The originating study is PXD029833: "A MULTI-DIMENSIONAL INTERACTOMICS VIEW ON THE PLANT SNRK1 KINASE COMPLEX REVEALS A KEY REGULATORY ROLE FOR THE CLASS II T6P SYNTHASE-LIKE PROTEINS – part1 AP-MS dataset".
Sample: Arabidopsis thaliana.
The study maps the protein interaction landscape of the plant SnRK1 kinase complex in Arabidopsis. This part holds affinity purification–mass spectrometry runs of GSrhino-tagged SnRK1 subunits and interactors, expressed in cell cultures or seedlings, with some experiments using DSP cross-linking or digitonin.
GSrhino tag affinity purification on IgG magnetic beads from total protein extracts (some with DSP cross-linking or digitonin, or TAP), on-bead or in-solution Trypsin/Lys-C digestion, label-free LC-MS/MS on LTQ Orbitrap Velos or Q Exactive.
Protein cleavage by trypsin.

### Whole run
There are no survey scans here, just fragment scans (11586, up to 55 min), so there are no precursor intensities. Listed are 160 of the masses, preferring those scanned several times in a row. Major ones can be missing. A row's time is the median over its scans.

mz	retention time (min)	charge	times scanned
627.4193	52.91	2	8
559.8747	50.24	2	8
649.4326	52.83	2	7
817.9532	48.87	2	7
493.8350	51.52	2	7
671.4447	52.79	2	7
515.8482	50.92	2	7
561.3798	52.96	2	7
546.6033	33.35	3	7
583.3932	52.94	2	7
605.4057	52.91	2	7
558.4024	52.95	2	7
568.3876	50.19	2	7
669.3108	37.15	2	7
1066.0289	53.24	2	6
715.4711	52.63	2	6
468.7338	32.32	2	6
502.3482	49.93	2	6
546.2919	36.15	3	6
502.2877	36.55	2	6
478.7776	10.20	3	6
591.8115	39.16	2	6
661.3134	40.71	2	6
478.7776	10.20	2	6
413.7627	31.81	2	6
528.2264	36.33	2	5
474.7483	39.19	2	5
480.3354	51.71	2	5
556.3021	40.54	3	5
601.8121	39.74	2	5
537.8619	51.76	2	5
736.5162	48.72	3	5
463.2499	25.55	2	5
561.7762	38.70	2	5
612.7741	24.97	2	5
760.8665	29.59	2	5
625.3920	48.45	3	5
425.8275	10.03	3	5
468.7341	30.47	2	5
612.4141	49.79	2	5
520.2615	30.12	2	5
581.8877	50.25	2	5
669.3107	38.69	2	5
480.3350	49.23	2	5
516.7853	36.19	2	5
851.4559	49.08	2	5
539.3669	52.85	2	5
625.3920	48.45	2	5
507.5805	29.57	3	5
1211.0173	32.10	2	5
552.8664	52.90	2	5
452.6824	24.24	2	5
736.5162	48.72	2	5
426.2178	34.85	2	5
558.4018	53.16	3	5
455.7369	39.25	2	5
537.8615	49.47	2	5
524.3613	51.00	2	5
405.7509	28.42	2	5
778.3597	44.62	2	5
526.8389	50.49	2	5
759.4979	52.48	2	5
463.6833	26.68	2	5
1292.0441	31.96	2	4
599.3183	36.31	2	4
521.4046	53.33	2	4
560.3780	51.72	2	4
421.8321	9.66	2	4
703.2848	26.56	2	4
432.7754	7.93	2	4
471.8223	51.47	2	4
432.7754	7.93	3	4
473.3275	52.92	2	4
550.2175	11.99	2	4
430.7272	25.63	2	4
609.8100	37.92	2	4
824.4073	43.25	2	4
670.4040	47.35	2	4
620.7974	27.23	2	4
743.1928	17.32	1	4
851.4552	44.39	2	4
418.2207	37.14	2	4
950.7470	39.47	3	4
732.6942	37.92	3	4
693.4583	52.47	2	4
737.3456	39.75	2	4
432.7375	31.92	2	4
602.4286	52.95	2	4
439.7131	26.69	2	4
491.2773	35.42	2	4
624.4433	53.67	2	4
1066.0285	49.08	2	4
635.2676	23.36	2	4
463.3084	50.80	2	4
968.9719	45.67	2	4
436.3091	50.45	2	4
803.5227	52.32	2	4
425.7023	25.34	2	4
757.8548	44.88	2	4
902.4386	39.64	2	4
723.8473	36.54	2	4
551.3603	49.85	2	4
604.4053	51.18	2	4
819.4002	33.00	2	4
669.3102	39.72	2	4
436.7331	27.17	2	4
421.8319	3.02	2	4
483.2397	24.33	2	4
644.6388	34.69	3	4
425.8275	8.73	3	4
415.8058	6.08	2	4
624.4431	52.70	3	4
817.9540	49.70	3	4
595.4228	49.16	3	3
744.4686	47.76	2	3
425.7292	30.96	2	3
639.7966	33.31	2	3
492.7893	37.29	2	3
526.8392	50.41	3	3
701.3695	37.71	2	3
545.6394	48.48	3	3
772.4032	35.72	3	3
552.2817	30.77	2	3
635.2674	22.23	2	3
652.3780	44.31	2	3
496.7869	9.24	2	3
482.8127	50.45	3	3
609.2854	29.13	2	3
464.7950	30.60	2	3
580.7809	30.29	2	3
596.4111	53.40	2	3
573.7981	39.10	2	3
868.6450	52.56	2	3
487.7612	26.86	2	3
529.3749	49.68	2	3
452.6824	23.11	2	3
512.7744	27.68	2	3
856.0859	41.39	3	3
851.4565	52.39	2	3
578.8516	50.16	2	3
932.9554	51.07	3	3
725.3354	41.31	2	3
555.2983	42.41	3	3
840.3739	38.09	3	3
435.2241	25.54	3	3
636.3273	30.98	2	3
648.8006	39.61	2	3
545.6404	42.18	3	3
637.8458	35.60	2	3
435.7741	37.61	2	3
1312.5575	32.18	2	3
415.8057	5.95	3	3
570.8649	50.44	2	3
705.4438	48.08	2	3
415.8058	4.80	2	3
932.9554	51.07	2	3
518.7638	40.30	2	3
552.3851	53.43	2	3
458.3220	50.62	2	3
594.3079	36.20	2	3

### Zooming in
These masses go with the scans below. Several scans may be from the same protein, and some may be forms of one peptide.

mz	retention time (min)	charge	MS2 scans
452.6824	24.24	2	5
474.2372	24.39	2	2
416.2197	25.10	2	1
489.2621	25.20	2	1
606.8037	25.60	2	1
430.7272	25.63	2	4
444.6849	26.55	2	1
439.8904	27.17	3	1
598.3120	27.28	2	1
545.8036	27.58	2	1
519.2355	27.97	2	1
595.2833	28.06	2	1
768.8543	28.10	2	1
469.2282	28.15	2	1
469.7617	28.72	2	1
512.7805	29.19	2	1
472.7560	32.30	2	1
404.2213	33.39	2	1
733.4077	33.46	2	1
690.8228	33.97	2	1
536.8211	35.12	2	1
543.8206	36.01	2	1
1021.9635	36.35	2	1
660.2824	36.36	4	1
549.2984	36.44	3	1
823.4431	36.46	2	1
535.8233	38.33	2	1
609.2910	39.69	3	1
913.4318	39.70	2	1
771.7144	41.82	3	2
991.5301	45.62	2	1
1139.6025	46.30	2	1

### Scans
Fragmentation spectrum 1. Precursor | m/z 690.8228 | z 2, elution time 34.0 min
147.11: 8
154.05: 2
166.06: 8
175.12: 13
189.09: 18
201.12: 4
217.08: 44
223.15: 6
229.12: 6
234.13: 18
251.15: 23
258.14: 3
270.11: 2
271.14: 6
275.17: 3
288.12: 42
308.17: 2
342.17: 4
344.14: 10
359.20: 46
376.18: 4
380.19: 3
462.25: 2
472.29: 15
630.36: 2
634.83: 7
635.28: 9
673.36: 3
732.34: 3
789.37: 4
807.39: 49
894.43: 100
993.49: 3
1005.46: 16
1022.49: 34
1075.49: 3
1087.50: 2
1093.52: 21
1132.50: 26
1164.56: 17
Peptide: SEAAQSN[+0.9840]GYLPSR
Match probability: 0.95
Source protein: hypothetical protein (At5g12120, A0A178U7T2)
Matched peaks: 175.12 y1, 189.09 a2, 217.08 b2, 270.11 b3-H2O, 271.14 AAQ internal, 288.12 b3, 342.17 y3-NH3, 359.20 y3, 472.29 y4, 807.39 y7, 894.43 y8, 1005.46 y9-NH3, 1022.49 y9, 1093.52 y10, 1164.56 y11

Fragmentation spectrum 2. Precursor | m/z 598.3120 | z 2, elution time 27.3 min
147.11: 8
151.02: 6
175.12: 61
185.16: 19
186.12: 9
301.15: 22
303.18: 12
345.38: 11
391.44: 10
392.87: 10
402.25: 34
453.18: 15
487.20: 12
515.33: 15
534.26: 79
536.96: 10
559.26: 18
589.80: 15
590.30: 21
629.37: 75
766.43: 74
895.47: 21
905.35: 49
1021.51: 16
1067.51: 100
Peptide: KGDEHNIVQR
Match probability: 0.99
Source protein: Tetratricopeptide repeat (TPR)-like superfamily protein (TRAPPC8, F4KCR0)
Matched peaks: 175.12 y1, 186.12 b2, 301.15 b3, 303.18 y2, 402.25 y3, 515.33 y4, 534.26 y9^2, 589.80 precursor-NH3^2, 590.30 precursor-NH3^2+i, 629.37 y5, 766.43 y6, 895.47 y7, 1021.51 b9, 1067.51 y9

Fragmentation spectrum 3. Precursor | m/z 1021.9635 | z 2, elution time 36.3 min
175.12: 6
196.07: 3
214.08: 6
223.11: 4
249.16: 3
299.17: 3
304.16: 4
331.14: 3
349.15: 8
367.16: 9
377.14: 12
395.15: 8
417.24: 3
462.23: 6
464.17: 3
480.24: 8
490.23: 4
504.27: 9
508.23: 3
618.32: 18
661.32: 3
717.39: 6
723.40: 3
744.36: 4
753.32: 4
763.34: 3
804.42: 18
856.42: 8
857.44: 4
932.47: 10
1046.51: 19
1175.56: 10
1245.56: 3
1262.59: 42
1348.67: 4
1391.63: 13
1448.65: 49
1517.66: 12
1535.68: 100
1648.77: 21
Peptide: GSSYISGESENQSVNSLER
Match probability: 0.99
Source protein: hypothetical protein (At5g12120, A0A178U7T2)
Matched peaks: 175.12 y1, 214.08 b3-H2O, 304.16 y2, 367.16 a4, 377.14 b4-H2O, 395.15 b4, 417.24 y3, 480.24 a5, 490.23 b5-H2O, 504.27 y4, 508.23 b5, 618.32 y5, 717.39 y6, 804.42 y7, 932.47 y8, 1046.51 y9, 1175.56 y10, 1245.56 y11-NH3, 1262.59 y11, 1391.63 y12, 1448.65 y13, 1517.66 y14-H2O, 1535.68 y14, 1648.77 y15

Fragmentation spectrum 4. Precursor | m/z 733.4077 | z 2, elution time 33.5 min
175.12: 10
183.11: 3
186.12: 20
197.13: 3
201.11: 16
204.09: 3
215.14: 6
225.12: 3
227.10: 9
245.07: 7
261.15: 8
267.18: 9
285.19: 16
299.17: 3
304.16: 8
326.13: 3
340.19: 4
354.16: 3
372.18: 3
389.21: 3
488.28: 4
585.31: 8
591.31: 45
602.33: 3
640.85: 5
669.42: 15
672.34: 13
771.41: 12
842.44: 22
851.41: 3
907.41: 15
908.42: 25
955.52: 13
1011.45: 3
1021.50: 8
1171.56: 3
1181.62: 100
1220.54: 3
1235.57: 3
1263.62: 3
Peptide: GKVPEIAVSHVSSR
Match probability: 0.99
Source protein: Pumilio homolog 24 (APUM24, Q9LRZ3)
Matched peaks: 175.12 y1, 186.12 b2, 197.13 VP internal, 227.10 PE internal, 267.18 b3-H2O, 285.19 b3, 340.19 PEI internal, 585.31 y5, 591.31 y11^2, 640.85 y12^2, 672.34 y6, 771.41 y7, 842.44 y8, 955.52 y9, 1181.62 y11

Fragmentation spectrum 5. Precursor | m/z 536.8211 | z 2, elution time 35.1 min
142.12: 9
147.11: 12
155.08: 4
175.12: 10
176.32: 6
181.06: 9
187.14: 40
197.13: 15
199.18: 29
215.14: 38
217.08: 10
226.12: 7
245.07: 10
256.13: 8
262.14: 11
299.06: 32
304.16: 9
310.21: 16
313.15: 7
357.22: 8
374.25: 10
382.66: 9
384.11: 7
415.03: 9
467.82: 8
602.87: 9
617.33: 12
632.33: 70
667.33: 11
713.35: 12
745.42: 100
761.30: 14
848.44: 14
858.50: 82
Peptide: LTIIEEARK
Match probability: 0.90
Source protein: Small ribosomal subunit protein eS4z (RPS4A, Q93VH9) (or a close relative)
Matched peaks: 147.11 y1, 187.14 a2, 197.13 b2-H2O, 215.14 b2, 310.21 b3-H2O, 357.22 y3-NH3, 374.25 y3, 632.33 y5, 745.42 y6, 858.50 y7

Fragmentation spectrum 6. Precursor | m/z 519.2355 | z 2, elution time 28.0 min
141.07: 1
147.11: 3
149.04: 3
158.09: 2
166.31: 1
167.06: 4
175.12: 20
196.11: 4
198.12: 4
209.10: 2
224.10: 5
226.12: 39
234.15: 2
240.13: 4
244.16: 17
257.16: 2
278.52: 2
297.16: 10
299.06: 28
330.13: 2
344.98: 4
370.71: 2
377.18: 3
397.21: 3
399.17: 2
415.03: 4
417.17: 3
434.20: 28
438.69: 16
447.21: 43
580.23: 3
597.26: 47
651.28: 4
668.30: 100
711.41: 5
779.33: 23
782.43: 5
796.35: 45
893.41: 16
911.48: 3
Peptide: GSPQAYGSDR
Match probability: 0.99
Source protein: hypothetical protein (AT9943_LOCUS14297, A0A7G2EW36)
Matched peaks: 158.09 y1-NH3, 175.12 y1, 198.12 PQ-CO internal, 224.10 b3-H2O, 226.12 PQ internal, 297.16 PQA internal, 377.18 y3, 417.17 y4-NH3, 434.20 y4, 438.69 y8-NH3^2, 447.21 y8^2, 580.23 y5-NH3, 597.26 y5, 668.30 y6, 779.33 y7-NH3, 796.35 y7, 893.41 y8

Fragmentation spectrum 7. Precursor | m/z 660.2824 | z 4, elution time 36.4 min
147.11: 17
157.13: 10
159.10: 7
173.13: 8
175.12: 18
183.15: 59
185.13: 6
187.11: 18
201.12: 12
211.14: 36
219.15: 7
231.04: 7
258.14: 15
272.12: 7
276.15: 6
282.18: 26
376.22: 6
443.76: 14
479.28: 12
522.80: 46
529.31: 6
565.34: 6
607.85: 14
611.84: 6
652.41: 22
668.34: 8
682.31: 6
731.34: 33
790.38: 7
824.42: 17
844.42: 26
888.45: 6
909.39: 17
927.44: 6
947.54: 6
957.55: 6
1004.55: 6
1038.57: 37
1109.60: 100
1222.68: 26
Peptide: not identified

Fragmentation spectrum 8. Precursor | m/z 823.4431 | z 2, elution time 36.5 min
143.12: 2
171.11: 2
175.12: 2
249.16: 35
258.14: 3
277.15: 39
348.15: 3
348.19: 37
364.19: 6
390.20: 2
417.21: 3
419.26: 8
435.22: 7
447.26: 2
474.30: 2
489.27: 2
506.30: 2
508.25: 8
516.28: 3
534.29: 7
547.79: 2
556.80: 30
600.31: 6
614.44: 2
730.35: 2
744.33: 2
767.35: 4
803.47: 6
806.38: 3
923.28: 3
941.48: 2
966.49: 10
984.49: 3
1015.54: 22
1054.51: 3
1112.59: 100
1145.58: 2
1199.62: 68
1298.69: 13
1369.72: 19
Peptide: YLAVSPPDTVEQAKK
Match probability: 0.99
Source protein: SNF1-related protein kinase catalytic subunit alpha KIN11 (KIN11, P92958)
Matched peaks: 143.12 AV-CO internal, 171.11 AV internal, 249.16 a2, 258.14 AVS internal, 277.15 b2, 348.19 b3, 419.26 a4, 447.26 b4, 474.30 y4, 506.30 a5, 516.28 b5-H2O, 534.29 b5, 547.79 y10-H2O^2, 556.80 y10^2, 600.31 y11^2, 1015.54 y9, 1112.59 y10, 1199.62 y11, 1298.69 y12, 1369.72 y13

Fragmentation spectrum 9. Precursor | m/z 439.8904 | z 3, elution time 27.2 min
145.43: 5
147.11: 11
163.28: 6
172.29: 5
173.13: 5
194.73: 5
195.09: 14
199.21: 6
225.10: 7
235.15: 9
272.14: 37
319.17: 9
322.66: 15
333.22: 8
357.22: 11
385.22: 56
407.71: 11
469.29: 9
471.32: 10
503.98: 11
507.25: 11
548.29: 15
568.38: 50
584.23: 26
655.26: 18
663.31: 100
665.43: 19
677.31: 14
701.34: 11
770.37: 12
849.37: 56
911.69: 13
Peptide: RDLYDADHGKK
Match probability: 0.99
Source protein: ATP sulfurylase 1, chloroplastic (APS1, Q9LIK9) (or a close relative)
Matched peaks: 147.11 y1, 195.09 HG internal, 235.15 y4^2, 272.14 b2, 319.17 y6-H2O^2, 357.22 a3, 385.22 b3, 469.29 y4, 548.29 b4, 663.31 b5, 770.37 y7, 849.37 b7

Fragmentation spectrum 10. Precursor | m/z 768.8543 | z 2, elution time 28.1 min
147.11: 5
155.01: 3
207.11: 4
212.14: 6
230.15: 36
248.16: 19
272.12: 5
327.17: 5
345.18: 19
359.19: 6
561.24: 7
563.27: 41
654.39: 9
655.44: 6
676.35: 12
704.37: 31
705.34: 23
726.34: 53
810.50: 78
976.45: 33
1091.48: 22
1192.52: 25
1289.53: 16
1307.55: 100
Peptide: TKDTDGNEIGEETK
Match probability: 0.99
Source protein: Pumilio homolog 24 (APUM24, Q9LRZ3)
Matched peaks: 147.11 y1, 212.14 b2-H2O, 230.15 b2, 248.16 y2, 327.17 b3-H2O, 345.18 b3, 359.19 y3-H2O, 561.24 b5, 563.27 y5, 676.35 y6, 976.45 y9, 1091.48 y10, 1192.52 y11, 1289.53 b12, 1307.55 y12

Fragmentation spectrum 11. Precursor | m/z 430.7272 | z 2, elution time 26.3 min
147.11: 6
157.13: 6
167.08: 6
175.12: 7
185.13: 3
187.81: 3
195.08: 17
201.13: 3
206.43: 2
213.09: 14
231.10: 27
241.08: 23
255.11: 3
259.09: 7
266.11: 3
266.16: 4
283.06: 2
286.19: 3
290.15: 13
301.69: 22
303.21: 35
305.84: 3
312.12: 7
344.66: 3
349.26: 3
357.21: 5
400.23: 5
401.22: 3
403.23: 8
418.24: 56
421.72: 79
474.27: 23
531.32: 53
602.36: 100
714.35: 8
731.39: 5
Peptide: EEALDRK
Match probability: 0.99
Source protein: hypothetical protein (At5g12120, A0A178U7T2)
Matched peaks: 147.11 y1, 157.13 AL-CO internal, 185.13 AL internal, 231.10 a2, 241.08 b2-H2O, 259.09 b2, 266.16 y4^2, 286.19 y2-NH3, 301.69 y5^2, 303.21 y2, 312.12 b3-H2O, 357.21 y6-H2O^2, 400.23 y3-H2O, 401.22 y3-NH3, 418.24 y3, 421.72 precursor-H2O^2, 531.32 y4, 602.36 y5, 714.35 b6, 731.39 y6

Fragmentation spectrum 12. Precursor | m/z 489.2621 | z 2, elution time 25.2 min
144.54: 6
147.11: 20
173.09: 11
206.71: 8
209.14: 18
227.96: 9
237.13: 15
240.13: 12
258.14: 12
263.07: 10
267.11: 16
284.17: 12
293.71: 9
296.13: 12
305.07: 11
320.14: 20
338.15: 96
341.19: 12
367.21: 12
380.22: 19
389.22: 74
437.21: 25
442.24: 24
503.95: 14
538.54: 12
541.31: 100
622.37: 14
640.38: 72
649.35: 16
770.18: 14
Peptide: AEHVVTGHK
Match probability: 0.99
Source protein: SNF1-related protein kinase catalytic subunit alpha KIN11 (KIN11, P92958)
Matched peaks: 147.11 y1, 173.09 a2, 209.14 HV-CO internal, 237.13 HV internal, 240.13 VTG-H2O internal, 258.14 VTG internal, 267.11 EH internal, 284.17 y2, 296.13 TGH internal, 320.14 b3-H2O, 338.15 b3, 341.19 y3, 380.22 y7-H2O^2, 389.22 y7^2, 437.21 b4, 442.24 y4, 541.31 y5, 622.37 y6-H2O, 640.38 y6

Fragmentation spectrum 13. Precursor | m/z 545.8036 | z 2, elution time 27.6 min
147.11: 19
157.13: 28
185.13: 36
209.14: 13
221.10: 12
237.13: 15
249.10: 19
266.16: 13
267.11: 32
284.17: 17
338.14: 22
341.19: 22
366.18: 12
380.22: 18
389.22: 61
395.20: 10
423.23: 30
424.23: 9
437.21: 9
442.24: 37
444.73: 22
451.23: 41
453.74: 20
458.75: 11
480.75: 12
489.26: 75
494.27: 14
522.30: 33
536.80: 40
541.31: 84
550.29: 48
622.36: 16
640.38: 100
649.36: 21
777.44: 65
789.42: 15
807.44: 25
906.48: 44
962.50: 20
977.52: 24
Relative to scan 12, this peptide measures about 113.08 Da heavier. Recurring here: scan 12's y1, y2, y3, y4, y5, y6 and y7^2. Shifted by that mass: scan 12's b3 to 451.23 (b4 here), b4 to 550.29 (b5 here).
Peptide: IAEHVVTGHK
Match probability: 0.99
Source protein: SNF1-related protein kinase catalytic subunit alpha KIN11 (KIN11, P92958)
Matched peaks: 147.11 y1, 157.13 a2, 185.13 b2, 209.14 HV-CO internal, 237.13 HV internal, 249.10 EH-H2O internal, 266.16 y2-H2O, 267.11 EH internal, 284.17 y2, 338.14 AEH internal, 341.19 y3, 366.18 EHV internal, 380.22 y7-H2O^2, 389.22 y7^2, 395.20 VTGH internal, 423.23 a4, 424.23 y4-H2O, 437.21 AEHV internal, 442.24 y4, 444.73 y8-H2O^2, 451.23 b4, 453.74 y8^2, 489.26 y9^2, 522.30 a5, 536.80 precursor-H2O^2, 541.31 y5, 550.29 b5, 622.36 y6-H2O, 640.38 y6, 649.36 b6, 777.44 y7, 789.42 b8-H2O, 807.44 b8, 906.48 y8, 977.52 y9

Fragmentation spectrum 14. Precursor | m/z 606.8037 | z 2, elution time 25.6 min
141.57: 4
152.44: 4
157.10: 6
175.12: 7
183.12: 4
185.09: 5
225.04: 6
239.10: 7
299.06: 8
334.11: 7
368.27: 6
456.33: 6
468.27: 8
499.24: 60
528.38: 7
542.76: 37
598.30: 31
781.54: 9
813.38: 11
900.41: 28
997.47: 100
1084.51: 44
Peptide: KSPSSEEGVHR
Match probability: 0.99
Source protein: Kinesin-like protein KIN-14B (KIN14B, Q9FKP4)
Matched peaks: 157.10 GV internal, 175.12 y1, 185.09 SP internal, 468.27 y4, 499.24 y9^2, 542.76 y10^2, 813.38 y7, 900.41 y8, 997.47 y9, 1084.51 y10

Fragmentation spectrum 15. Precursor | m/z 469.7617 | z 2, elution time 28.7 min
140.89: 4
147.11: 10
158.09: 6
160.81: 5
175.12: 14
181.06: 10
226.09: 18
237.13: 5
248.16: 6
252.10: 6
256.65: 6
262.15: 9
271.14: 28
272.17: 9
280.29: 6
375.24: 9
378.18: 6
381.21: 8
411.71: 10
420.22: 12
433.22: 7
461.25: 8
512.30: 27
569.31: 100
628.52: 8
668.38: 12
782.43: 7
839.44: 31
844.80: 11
Peptide: VGNVGHISR
Match probability: 0.99
Source protein: SIT4 phosphatase-associated family protein (At3g45190, F4J5I0)
Matched peaks: 158.09 y1-NH3, 175.12 y1, 256.65 y4^2, 262.15 y2, 271.14 b3, 375.24 y3, 411.71 y8-NH3^2, 420.22 y8^2, 461.25 precursor-NH3^2, 512.30 y4, 569.31 y5, 668.38 y6, 782.43 y7, 839.44 y8

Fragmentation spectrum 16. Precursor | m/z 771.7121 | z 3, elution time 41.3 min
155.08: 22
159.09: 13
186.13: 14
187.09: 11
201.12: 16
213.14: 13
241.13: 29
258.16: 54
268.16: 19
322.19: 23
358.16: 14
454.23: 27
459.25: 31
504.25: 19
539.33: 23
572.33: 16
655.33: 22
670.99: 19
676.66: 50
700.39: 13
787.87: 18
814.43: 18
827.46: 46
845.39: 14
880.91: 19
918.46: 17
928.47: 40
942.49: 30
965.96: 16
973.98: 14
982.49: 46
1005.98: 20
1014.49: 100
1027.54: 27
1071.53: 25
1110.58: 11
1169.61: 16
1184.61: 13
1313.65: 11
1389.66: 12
Peptide: WVPGLADGQNTM[+15.9949]VNNQLHFR
Match probability: 0.99
Source protein: SNF1-related protein kinase catalytic subunit alpha KIN11 (KIN11, P92958)
Matched peaks: 155.08 PG internal, 159.09 immonium W, 258.16 a2, 268.16 PGL internal, 322.19 y2, 454.23 PGLAD internal, 459.25 y3, 572.33 y4, 676.66 y18^3, 700.39 y5, 787.87 y13^2, 814.43 y6, 845.39 y14^2, 880.91 y15^2, 928.47 y7, 965.96 y17^2, 982.49 y18-CH4SO^2, 1005.98 y18-NH3^2, 1014.49 y18^2, 1027.54 y8, 1110.58 y9-CH4SO, 1389.66 y11

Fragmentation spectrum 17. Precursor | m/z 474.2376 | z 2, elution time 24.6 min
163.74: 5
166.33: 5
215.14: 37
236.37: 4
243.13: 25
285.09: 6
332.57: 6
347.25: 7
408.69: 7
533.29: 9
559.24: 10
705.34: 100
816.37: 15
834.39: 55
Peptide: LEGDEKEK
Match probability: 0.80
Other candidates: something else (prob. 0.20)
Source protein: Heat shock 70 kDa protein BIP1 (BIP1, Q9LKR3) (or a close relative), if the peptide is right
Matched peaks: 215.14 a2, 243.13 b2, 408.69 y7-H2O^2, 533.29 y4, 705.34 y6, 816.37 y7-H2O, 834.39 y7

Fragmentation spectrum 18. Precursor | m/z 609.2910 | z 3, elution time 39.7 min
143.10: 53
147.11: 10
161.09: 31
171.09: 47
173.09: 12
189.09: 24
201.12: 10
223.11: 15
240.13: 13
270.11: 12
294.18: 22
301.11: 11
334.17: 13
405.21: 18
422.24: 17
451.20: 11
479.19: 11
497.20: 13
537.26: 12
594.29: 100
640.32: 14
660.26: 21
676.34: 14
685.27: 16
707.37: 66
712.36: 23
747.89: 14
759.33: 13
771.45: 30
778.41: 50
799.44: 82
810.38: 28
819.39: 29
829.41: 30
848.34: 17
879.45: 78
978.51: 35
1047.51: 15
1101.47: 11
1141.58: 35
Peptide: STEETHYVTALGDQFK
Match probability: 0.99
Source protein: hypothetical protein (At5g12120, A0A178U7T2)
Matched peaks: 147.11 y1, 161.09 a2, 189.09 b2, 201.12 VT internal, 294.18 y2, 301.11 GDQ internal, 405.21 y3-NH3, 422.24 y3, 497.20 EETH internal, 537.26 y4, 594.29 y5, 685.27 b6, 707.37 y6, 778.41 y7, 810.38 y14-H2O^2, 819.39 y14^2, 848.34 b7, 879.45 y8, 978.51 y9, 1101.47 b10-H2O, 1141.58 y10

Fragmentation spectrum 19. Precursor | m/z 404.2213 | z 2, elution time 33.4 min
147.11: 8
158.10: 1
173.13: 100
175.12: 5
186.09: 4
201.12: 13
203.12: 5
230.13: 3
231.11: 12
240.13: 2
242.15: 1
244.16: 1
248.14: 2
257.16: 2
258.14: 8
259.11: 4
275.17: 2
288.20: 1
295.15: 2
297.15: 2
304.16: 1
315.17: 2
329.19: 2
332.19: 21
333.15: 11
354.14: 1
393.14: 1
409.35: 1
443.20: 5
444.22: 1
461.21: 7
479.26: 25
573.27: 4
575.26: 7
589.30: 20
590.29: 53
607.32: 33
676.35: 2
Peptide: SIQFGQK
Match probability: 0.98
Source protein: Small ribosomal subunit protein eS4z (RPS4A, Q93VH9) (or a close relative)
Matched peaks: 147.11 y1, 173.13 a2, 186.09 GQ internal, 201.12 b2, 240.13 y4^2, 257.16 y2-H2O, 258.14 y2-NH3, 275.17 y2, 304.16 y5^2, 315.17 y3-NH3, 329.19 b3, 332.19 y3, 461.21 QFGQ internal, 479.26 y4, 590.29 y5-NH3, 607.32 y5

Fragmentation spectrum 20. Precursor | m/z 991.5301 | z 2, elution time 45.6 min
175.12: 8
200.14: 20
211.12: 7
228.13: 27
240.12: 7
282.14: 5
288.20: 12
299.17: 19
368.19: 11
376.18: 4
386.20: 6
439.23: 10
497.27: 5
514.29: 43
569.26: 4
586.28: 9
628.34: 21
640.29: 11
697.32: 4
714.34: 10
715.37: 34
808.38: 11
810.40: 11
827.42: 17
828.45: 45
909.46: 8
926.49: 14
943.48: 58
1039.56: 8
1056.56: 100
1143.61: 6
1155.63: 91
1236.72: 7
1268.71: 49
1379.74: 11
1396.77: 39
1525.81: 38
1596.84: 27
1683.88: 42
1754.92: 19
Peptide: NLASAEQLVLDLSNPELR
Match probability: 0.99
Source protein: Cell differentiation protein RCD1 homolog (At3g20800, A0A384KHS9)
Matched peaks: 175.12 y1, 200.14 a2, 228.13 b2, 282.14 b3-NH3, 288.20 y2, 299.17 b3, 368.19 b4-H2O, 386.20 b4, 439.23 b5-H2O, 497.27 y4-NH3, 514.29 y4, 569.26 b6-NH3, 586.28 b6, 628.34 y5, 714.34 b7, 715.37 y6, 810.40 b8-NH3, 827.42 b8, 828.45 y7, 909.46 b9-NH3, 926.49 b9, 943.48 y8, 1056.56 y9, 1155.63 y10, 1268.71 y11, 1379.74 y12-NH3, 1396.77 y12, 1525.81 y13, 1596.84 y14, 1683.88 y15, 1754.92 y16

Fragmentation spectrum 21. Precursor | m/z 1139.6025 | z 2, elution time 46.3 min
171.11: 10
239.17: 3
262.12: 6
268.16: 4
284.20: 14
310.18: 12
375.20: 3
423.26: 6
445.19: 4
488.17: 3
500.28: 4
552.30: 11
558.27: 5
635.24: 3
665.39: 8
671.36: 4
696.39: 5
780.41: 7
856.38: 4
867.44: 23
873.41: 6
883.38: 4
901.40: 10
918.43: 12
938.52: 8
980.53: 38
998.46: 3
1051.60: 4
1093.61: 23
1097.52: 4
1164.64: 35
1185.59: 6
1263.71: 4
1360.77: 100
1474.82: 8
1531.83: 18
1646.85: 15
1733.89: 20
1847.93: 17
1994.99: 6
Peptide: VALFNSDGNPVAILSDIEIYK
Match probability: 0.99
Source protein: ATP sulfurylase 1, chloroplastic (APS1, Q9LIK9)
Matched peaks: 171.11 b2, 262.12 FN internal, 268.16 PVA internal, 284.20 b3, 310.18 y2, 375.20 LFN internal, 423.26 y3, 445.19 SDIE internal, 552.30 y4, 665.39 y5, 780.41 y6, 867.44 y7, 901.40 b9-NH3, 918.43 b9, 980.53 y8, 998.46 b10-NH3, 1093.61 y9, 1097.52 b11-NH3, 1164.64 y10, 1185.59 b12, 1263.71 y11, 1360.77 y12, 1474.82 y13, 1531.83 y14, 1646.85 y15, 1733.89 y16, 1847.93 y17, 1994.99 y18

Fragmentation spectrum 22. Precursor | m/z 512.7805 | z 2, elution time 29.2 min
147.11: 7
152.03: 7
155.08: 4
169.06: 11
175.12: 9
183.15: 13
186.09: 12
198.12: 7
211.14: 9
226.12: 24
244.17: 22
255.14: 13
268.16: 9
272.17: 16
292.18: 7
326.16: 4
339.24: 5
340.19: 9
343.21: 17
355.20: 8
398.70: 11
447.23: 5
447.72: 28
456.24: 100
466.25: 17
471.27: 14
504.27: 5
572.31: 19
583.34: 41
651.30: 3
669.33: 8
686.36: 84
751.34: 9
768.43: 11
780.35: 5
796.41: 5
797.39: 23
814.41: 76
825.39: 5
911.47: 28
Peptide: LPQNTQAPR
Match probability: 0.99
Source protein: Pentatricopeptide repeat-containing protein At2g17670 (At2g17670, Q84J71)
Matched peaks: 175.12 y1, 183.15 a2, 198.12 PQ-CO internal, 211.14 b2, 226.12 PQ internal, 255.14 y2-NH3, 272.17 y2, 343.21 y3, 398.70 y7-H2O^2, 447.23 y8-H2O^2, 447.72 y8-NH3^2, 456.24 y8^2, 471.27 y4, 504.27 precursor-NH3^2, 572.31 y5, 669.33 y6-NH3, 686.36 y6, 796.41 y7-H2O, 797.39 y7-NH3, 814.41 y7, 911.47 y8

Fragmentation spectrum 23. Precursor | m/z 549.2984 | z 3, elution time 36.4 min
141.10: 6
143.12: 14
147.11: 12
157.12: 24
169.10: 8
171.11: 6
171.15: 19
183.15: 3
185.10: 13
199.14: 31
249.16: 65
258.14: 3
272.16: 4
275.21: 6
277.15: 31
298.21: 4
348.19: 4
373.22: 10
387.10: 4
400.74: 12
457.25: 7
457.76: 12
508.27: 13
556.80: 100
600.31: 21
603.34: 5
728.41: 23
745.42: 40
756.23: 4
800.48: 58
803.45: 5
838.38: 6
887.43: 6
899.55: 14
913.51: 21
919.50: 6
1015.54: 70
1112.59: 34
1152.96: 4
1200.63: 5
The same neutral mass as scan 8, in a different charge state and at about the same time. Shared peaks include scan 8's b2, b3, y9, y10, y10^2 and y11^2.
Peptide: YLAVSPPDTVEQAKK
Match probability: 0.99
Source protein: SNF1-related protein kinase catalytic subunit alpha KIN11 (KIN11, P92958)
Matched peaks: 143.12 AV-CO internal, 147.11 y1, 171.11 AV internal, 249.16 a2, 258.14 AVS internal, 275.21 y2, 277.15 b2, 348.19 b3, 508.27 y9^2, 556.80 y10^2, 600.31 y11^2, 603.34 y5, 803.45 y7, 1015.54 y9, 1112.59 y10

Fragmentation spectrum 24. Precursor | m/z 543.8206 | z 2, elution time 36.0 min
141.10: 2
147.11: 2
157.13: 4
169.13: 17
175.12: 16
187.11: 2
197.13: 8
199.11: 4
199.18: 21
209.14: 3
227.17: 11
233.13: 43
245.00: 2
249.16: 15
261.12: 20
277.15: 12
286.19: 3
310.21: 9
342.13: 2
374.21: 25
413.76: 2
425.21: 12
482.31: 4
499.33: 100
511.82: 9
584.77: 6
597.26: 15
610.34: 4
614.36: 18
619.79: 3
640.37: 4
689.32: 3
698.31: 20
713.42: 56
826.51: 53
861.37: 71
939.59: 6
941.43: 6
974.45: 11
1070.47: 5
Peptide: M[+15.9949]LIVDPVKR
Match probability: 0.99
Source protein: SNF1-related protein kinase catalytic subunit alpha KIN11 (KIN11, P92958)
Matched peaks: 175.12 y1, 197.13 b2-CH4SO, 199.18 LI-CO internal, 227.17 LI internal, 233.13 a2, 261.12 b2, 286.19 y2-NH3, 310.21 b3-CH4SO, 374.21 b3, 413.76 y7^2, 482.31 y4-NH3, 499.33 y4, 511.82 precursor-CH4SO^2, 614.36 y5, 713.42 y6, 826.51 y7, 939.59 y8

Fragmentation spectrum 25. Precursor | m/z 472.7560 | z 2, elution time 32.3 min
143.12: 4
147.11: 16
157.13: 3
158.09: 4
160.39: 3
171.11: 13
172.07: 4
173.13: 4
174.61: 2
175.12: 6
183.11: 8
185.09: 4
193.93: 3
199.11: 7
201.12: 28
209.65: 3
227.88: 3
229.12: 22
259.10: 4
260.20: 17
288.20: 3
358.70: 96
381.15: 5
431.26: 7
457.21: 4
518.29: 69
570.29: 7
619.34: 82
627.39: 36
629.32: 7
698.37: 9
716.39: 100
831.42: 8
Peptide: LDPTSGNLK
Match probability: 0.99
Source protein: hypothetical protein (At5g12120, A0A178U7T2)
Matched peaks: 147.11 y1, 171.11 PT-CO internal, 172.07 GN internal, 199.11 PT internal, 201.12 a2, 229.12 b2, 259.10 SGN internal, 260.20 y2, 358.70 y7^2, 431.26 y4, 457.21 PTSGN internal, 518.29 y5, 570.29 PTSGNL internal, 619.34 y6, 698.37 y7-H2O, 716.39 y7, 831.42 y8

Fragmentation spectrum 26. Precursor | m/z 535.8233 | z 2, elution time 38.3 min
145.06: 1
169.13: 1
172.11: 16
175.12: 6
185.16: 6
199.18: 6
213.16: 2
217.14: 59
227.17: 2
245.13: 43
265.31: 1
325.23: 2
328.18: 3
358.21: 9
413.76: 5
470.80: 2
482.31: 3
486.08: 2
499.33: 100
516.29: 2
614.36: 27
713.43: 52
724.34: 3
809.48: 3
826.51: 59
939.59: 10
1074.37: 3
Against scan 24, this peptide measures about 15.99 Da lighter. The peaks in common include scan 24's y1, y4, y5, y6, y7, y7^2 and y8. Shifted by that mass: that scan's b2 to 245.13, b3 to 358.21.
Peptide: MLIVDPVKR
Match probability: 0.99
Source protein: SNF1-related protein kinase catalytic subunit alpha KIN11 (KIN11, P92958)
Matched peaks: 175.12 y1, 185.16 IV-CO internal, 199.18 LI-CO internal, 213.16 IV internal, 217.14 a2, 227.17 LI internal, 245.13 b2, 358.21 b3, 413.76 y7^2, 482.31 y4-NH3, 499.33 y4, 614.36 y5, 713.43 y6, 809.48 y7-NH3, 826.51 y7, 939.59 y8

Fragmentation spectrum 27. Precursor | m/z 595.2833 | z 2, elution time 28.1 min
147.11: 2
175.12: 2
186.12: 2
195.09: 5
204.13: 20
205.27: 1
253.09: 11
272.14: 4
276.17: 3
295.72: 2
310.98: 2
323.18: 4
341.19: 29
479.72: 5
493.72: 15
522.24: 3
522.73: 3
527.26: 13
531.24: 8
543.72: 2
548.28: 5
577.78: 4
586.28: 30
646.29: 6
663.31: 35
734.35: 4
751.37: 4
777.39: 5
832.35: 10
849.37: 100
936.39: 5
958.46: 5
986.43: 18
Compared with scan 9, this peptide measures about 128.10 Da lighter. Shared peaks include that scan's b2, b4, b5, b7 and y1. Shifted by that mass: scan 9's y4 to 341.19 (y3 here).
Peptide: RDLYDADHGK
Match probability: 0.99
Source protein: ATP sulfurylase 1, chloroplastic (APS1, Q9LIK9) (or a close relative)
Matched peaks: 147.11 y1, 186.12 y2-H2O, 195.09 HG internal, 204.13 y2, 253.09 DH internal, 272.14 b2, 323.18 y3-H2O, 341.19 y3, 493.72 b8^2, 522.24 b9^2, 527.26 y5, 548.28 b4, 586.28 precursor-H2O^2, 646.29 b5-NH3, 663.31 b5, 734.35 b6, 832.35 b7-NH3, 849.37 b7, 986.43 b8

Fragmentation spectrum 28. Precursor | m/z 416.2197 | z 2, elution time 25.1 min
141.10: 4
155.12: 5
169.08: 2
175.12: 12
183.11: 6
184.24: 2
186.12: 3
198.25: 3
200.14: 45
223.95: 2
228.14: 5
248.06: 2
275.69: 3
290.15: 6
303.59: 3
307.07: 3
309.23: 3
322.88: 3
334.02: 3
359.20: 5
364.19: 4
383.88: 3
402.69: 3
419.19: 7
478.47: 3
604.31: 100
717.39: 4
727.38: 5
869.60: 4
Peptide: NIGKEDR
Match probability: 0.98
Source protein: Pumilio homolog 24 (APUM24, Q9LRZ3)
Matched peaks: 175.12 y1, 186.12 GK internal, 200.14 a2, 228.14 b2, 290.15 y2, 359.20 y6^2, 419.19 y3, 604.31 y5, 717.39 y6

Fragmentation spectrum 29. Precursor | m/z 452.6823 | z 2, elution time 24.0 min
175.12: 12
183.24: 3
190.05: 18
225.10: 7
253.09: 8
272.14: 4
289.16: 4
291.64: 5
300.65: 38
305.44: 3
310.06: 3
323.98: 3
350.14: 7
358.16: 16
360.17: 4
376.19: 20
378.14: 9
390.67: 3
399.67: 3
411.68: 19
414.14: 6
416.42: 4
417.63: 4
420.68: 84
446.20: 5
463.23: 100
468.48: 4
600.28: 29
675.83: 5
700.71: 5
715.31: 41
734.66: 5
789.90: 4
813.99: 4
Peptide: [+42.0106]-M[+15.9949]DHSSNR
Match probability: 0.99
Source protein: SNF1-related protein kinase catalytic subunit alpha KIN11 (KIN11, P92958)
Matched peaks: 175.12 y1, 190.05 b1, 225.10 HS internal, 253.09 DH internal, 272.14 y2-NH3, 289.16 y2, 291.64 y5-H2O^2, 300.65 y5^2, 358.16 y6^2, 376.19 y3, 378.14 b3-CH4SO, 414.14 a3, 420.68 precursor-CH4SO^2, 446.20 y4-NH3, 463.23 y4, 600.28 y5, 715.31 y6

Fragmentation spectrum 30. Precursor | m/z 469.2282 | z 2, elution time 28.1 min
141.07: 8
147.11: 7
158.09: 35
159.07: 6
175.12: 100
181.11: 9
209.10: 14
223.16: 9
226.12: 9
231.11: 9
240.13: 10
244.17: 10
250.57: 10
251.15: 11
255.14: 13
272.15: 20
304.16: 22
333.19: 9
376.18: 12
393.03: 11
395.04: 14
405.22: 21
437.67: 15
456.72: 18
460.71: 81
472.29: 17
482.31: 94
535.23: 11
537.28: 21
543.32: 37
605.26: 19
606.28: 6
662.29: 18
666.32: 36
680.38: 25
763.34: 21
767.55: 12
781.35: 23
Peptide: RDEGFGTR
Match probability: 0.99
Source protein: Pre-mRNA splicing factor SR-like 1 (SRL1, Q8RWB1)
Matched peaks: 158.09 y1-NH3, 175.12 y1, 333.19 y3, 460.71 precursor-NH3^2, 537.28 y5, 605.26 b5, 662.29 b6, 666.32 y6, 763.34 b7, 781.35 y7

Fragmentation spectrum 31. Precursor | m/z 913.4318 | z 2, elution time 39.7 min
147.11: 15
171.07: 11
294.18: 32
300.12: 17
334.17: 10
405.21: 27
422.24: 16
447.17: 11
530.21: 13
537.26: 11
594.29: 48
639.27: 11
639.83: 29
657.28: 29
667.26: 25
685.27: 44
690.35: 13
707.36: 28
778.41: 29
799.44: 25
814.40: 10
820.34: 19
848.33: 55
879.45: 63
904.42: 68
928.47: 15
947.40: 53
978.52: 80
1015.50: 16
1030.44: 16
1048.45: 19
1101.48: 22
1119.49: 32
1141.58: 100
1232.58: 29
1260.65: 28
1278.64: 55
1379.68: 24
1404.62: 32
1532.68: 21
The same neutral mass as scan 18, in a different charge state and at about the same time. Recurring here: scan 18's y3, y4, y5, y6, y7, y8, y9 and y10.
Peptide: STEETHYVTALGDQFK
Match probability: 0.99
Source protein: hypothetical protein (At5g12120, A0A178U7T2)
Matched peaks: 147.11 y1, 171.07 b2-H2O, 294.18 y2, 300.12 b3-H2O, 405.21 y3-NH3, 422.24 y3, 447.17 b4, 530.21 b5-H2O, 537.26 y4, 594.29 y5, 639.83 y11^2, 657.28 a6, 667.26 b6-H2O, 685.27 b6, 690.35 y12^2, 707.36 y6, 778.41 y7, 820.34 a7, 848.33 b7, 879.45 y8, 904.42 precursor-H2O^2, 947.40 b8, 978.52 y9, 1030.44 b9-H2O, 1048.45 b9, 1101.48 b10-H2O, 1119.49 b10, 1141.58 y10, 1232.58 b11, 1260.65 y11-H2O, 1278.64 y11, 1379.68 y12, 1404.62 b13, 1532.68 b14

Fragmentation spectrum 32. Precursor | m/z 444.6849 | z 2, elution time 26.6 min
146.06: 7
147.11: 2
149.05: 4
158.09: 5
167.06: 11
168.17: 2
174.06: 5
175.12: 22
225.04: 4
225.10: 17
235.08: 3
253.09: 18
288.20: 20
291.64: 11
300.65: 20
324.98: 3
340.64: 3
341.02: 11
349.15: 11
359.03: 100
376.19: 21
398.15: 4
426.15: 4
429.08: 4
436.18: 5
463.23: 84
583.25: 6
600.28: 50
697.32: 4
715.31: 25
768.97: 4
Relative to scan 29, the neutral mass is about 15.99 Da lighter. The peaks in common include that scan's y1, y3, y4, y5, y5^2 and y6. Shifted by that mass: that scan's b1 to 174.06.
Peptide: [+42.0106]-MDHSSNR
Match probability: 0.99
Source protein: SNF1-related protein kinase catalytic subunit alpha KIN11 (KIN11, P92958)
Matched peaks: 146.06 a1, 158.09 y1-NH3, 174.06 b1, 175.12 y1, 225.10 HS internal, 253.09 DH internal, 291.64 y5-H2O^2, 300.65 y5^2, 349.15 y6-H2O^2, 376.19 y3, 398.15 a3, 426.15 b3, 436.18 precursor-NH3^2, 463.23 y4, 600.28 y5, 715.31 y6

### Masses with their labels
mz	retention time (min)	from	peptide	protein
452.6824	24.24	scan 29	[+42.0106]-M[+15.9949]DHSSNR	KIN11
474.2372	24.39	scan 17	LEGDEKEK (uncertain)	BIP1 (or a close relative), if the peptide is right
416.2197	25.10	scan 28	NIGKEDR	APUM24
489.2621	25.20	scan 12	AEHVVTGHK	KIN11
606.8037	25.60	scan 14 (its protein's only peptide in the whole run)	KSPSSEEGVHR	KIN14B (rests on one peptide)
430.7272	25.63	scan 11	EEALDRK	hypothetical protein (A0A178U7T2)
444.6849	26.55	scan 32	[+42.0106]-MDHSSNR	KIN11
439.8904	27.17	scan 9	RDLYDADHGKK	APS1 (or a close relative)
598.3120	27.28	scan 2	KGDEHNIVQR	TRAPPC8
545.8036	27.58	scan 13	IAEHVVTGHK	KIN11
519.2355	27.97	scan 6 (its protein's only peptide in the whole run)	GSPQAYGSDR	hypothetical protein (A0A7G2EW36) (rests on one peptide)
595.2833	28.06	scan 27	RDLYDADHGK	APS1 (or a close relative)
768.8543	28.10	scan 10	TKDTDGNEIGEETK	APUM24
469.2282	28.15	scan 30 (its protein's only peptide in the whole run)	RDEGFGTR	SRL1 (rests on one peptide)
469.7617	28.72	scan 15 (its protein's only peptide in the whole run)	VGNVGHISR	SIT4 phosphatase-associated family protein (F4J5I0) (rests on one peptide)
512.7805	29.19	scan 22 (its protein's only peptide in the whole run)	LPQNTQAPR	At2g17670 (rests on one peptide)
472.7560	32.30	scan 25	LDPTSGNLK	hypothetical protein (A0A178U7T2)
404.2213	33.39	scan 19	SIQFGQK	RPS4A (or a close relative)
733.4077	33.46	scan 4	GKVPEIAVSHVSSR	APUM24
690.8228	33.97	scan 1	SEAAQSN[+0.9840]GYLPSR	hypothetical protein (A0A178U7T2)
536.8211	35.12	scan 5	LTIIEEARK	RPS4A (or a close relative)
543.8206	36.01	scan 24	M[+15.9949]LIVDPVKR	KIN11
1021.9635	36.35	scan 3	GSSYISGESENQSVNSLER	hypothetical protein (A0A178U7T2)
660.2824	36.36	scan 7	no label	-
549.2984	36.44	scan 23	YLAVSPPDTVEQAKK	KIN11
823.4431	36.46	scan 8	YLAVSPPDTVEQAKK	KIN11
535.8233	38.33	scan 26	MLIVDPVKR	KIN11
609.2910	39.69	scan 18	STEETHYVTALGDQFK	hypothetical protein (A0A178U7T2)
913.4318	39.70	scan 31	STEETHYVTALGDQFK	hypothetical protein (A0A178U7T2)
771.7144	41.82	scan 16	WVPGLADGQNTM[+15.9949]VNNQLHFR	KIN11
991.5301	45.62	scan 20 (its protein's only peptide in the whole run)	NLASAEQLVLDLSNPELR	Cell differentiation protein RCD1 homolog (A0A384KHS9) (rests on one peptide)
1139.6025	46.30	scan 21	VALFNSDGNPVAILSDIEIYK	APS1

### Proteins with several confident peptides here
- Scans 1, 3, 11, 18, 25 and 31: 5 peptides of hypothetical protein (At5g12120, A0A178U7T2). These scans cover residues 202-210, 305-311, 318-336, 368-383 and 440-452 of its 619 residues.
- Scans 4, 10 and 28: 3 peptides of Pumilio homolog 24 (APUM24, Q9LRZ3). These scans cover residues 102-108, 121-134 and 436-449 of its 641 residues.
- Scans 5 and 19: 2 peptides of Small ribosomal subunit protein eS4z (RPS4A, Q93VH9). These scans cover residues 128-134 and 246-254 of its 261 residues. Each could also come from a close relative.
- Scans 8, 12, 13, 16, 23, 24, 26, 29 and 32: 6 peptides of SNF1-related protein kinase catalytic subunit alpha KIN11 (KIN11, P92958). These scans cover residues 1-7, 36-45, 252-260, 279-293 and 433-452 of its 512 residues.
- Scans 9, 21 and 27: 3 peptides of ATP sulfurylase 1, chloroplastic (APS1, Q9LIK9). These scans cover residues 152-172 and 362-372 of its 463 residues. 2 of the peptides could also come from a close relative.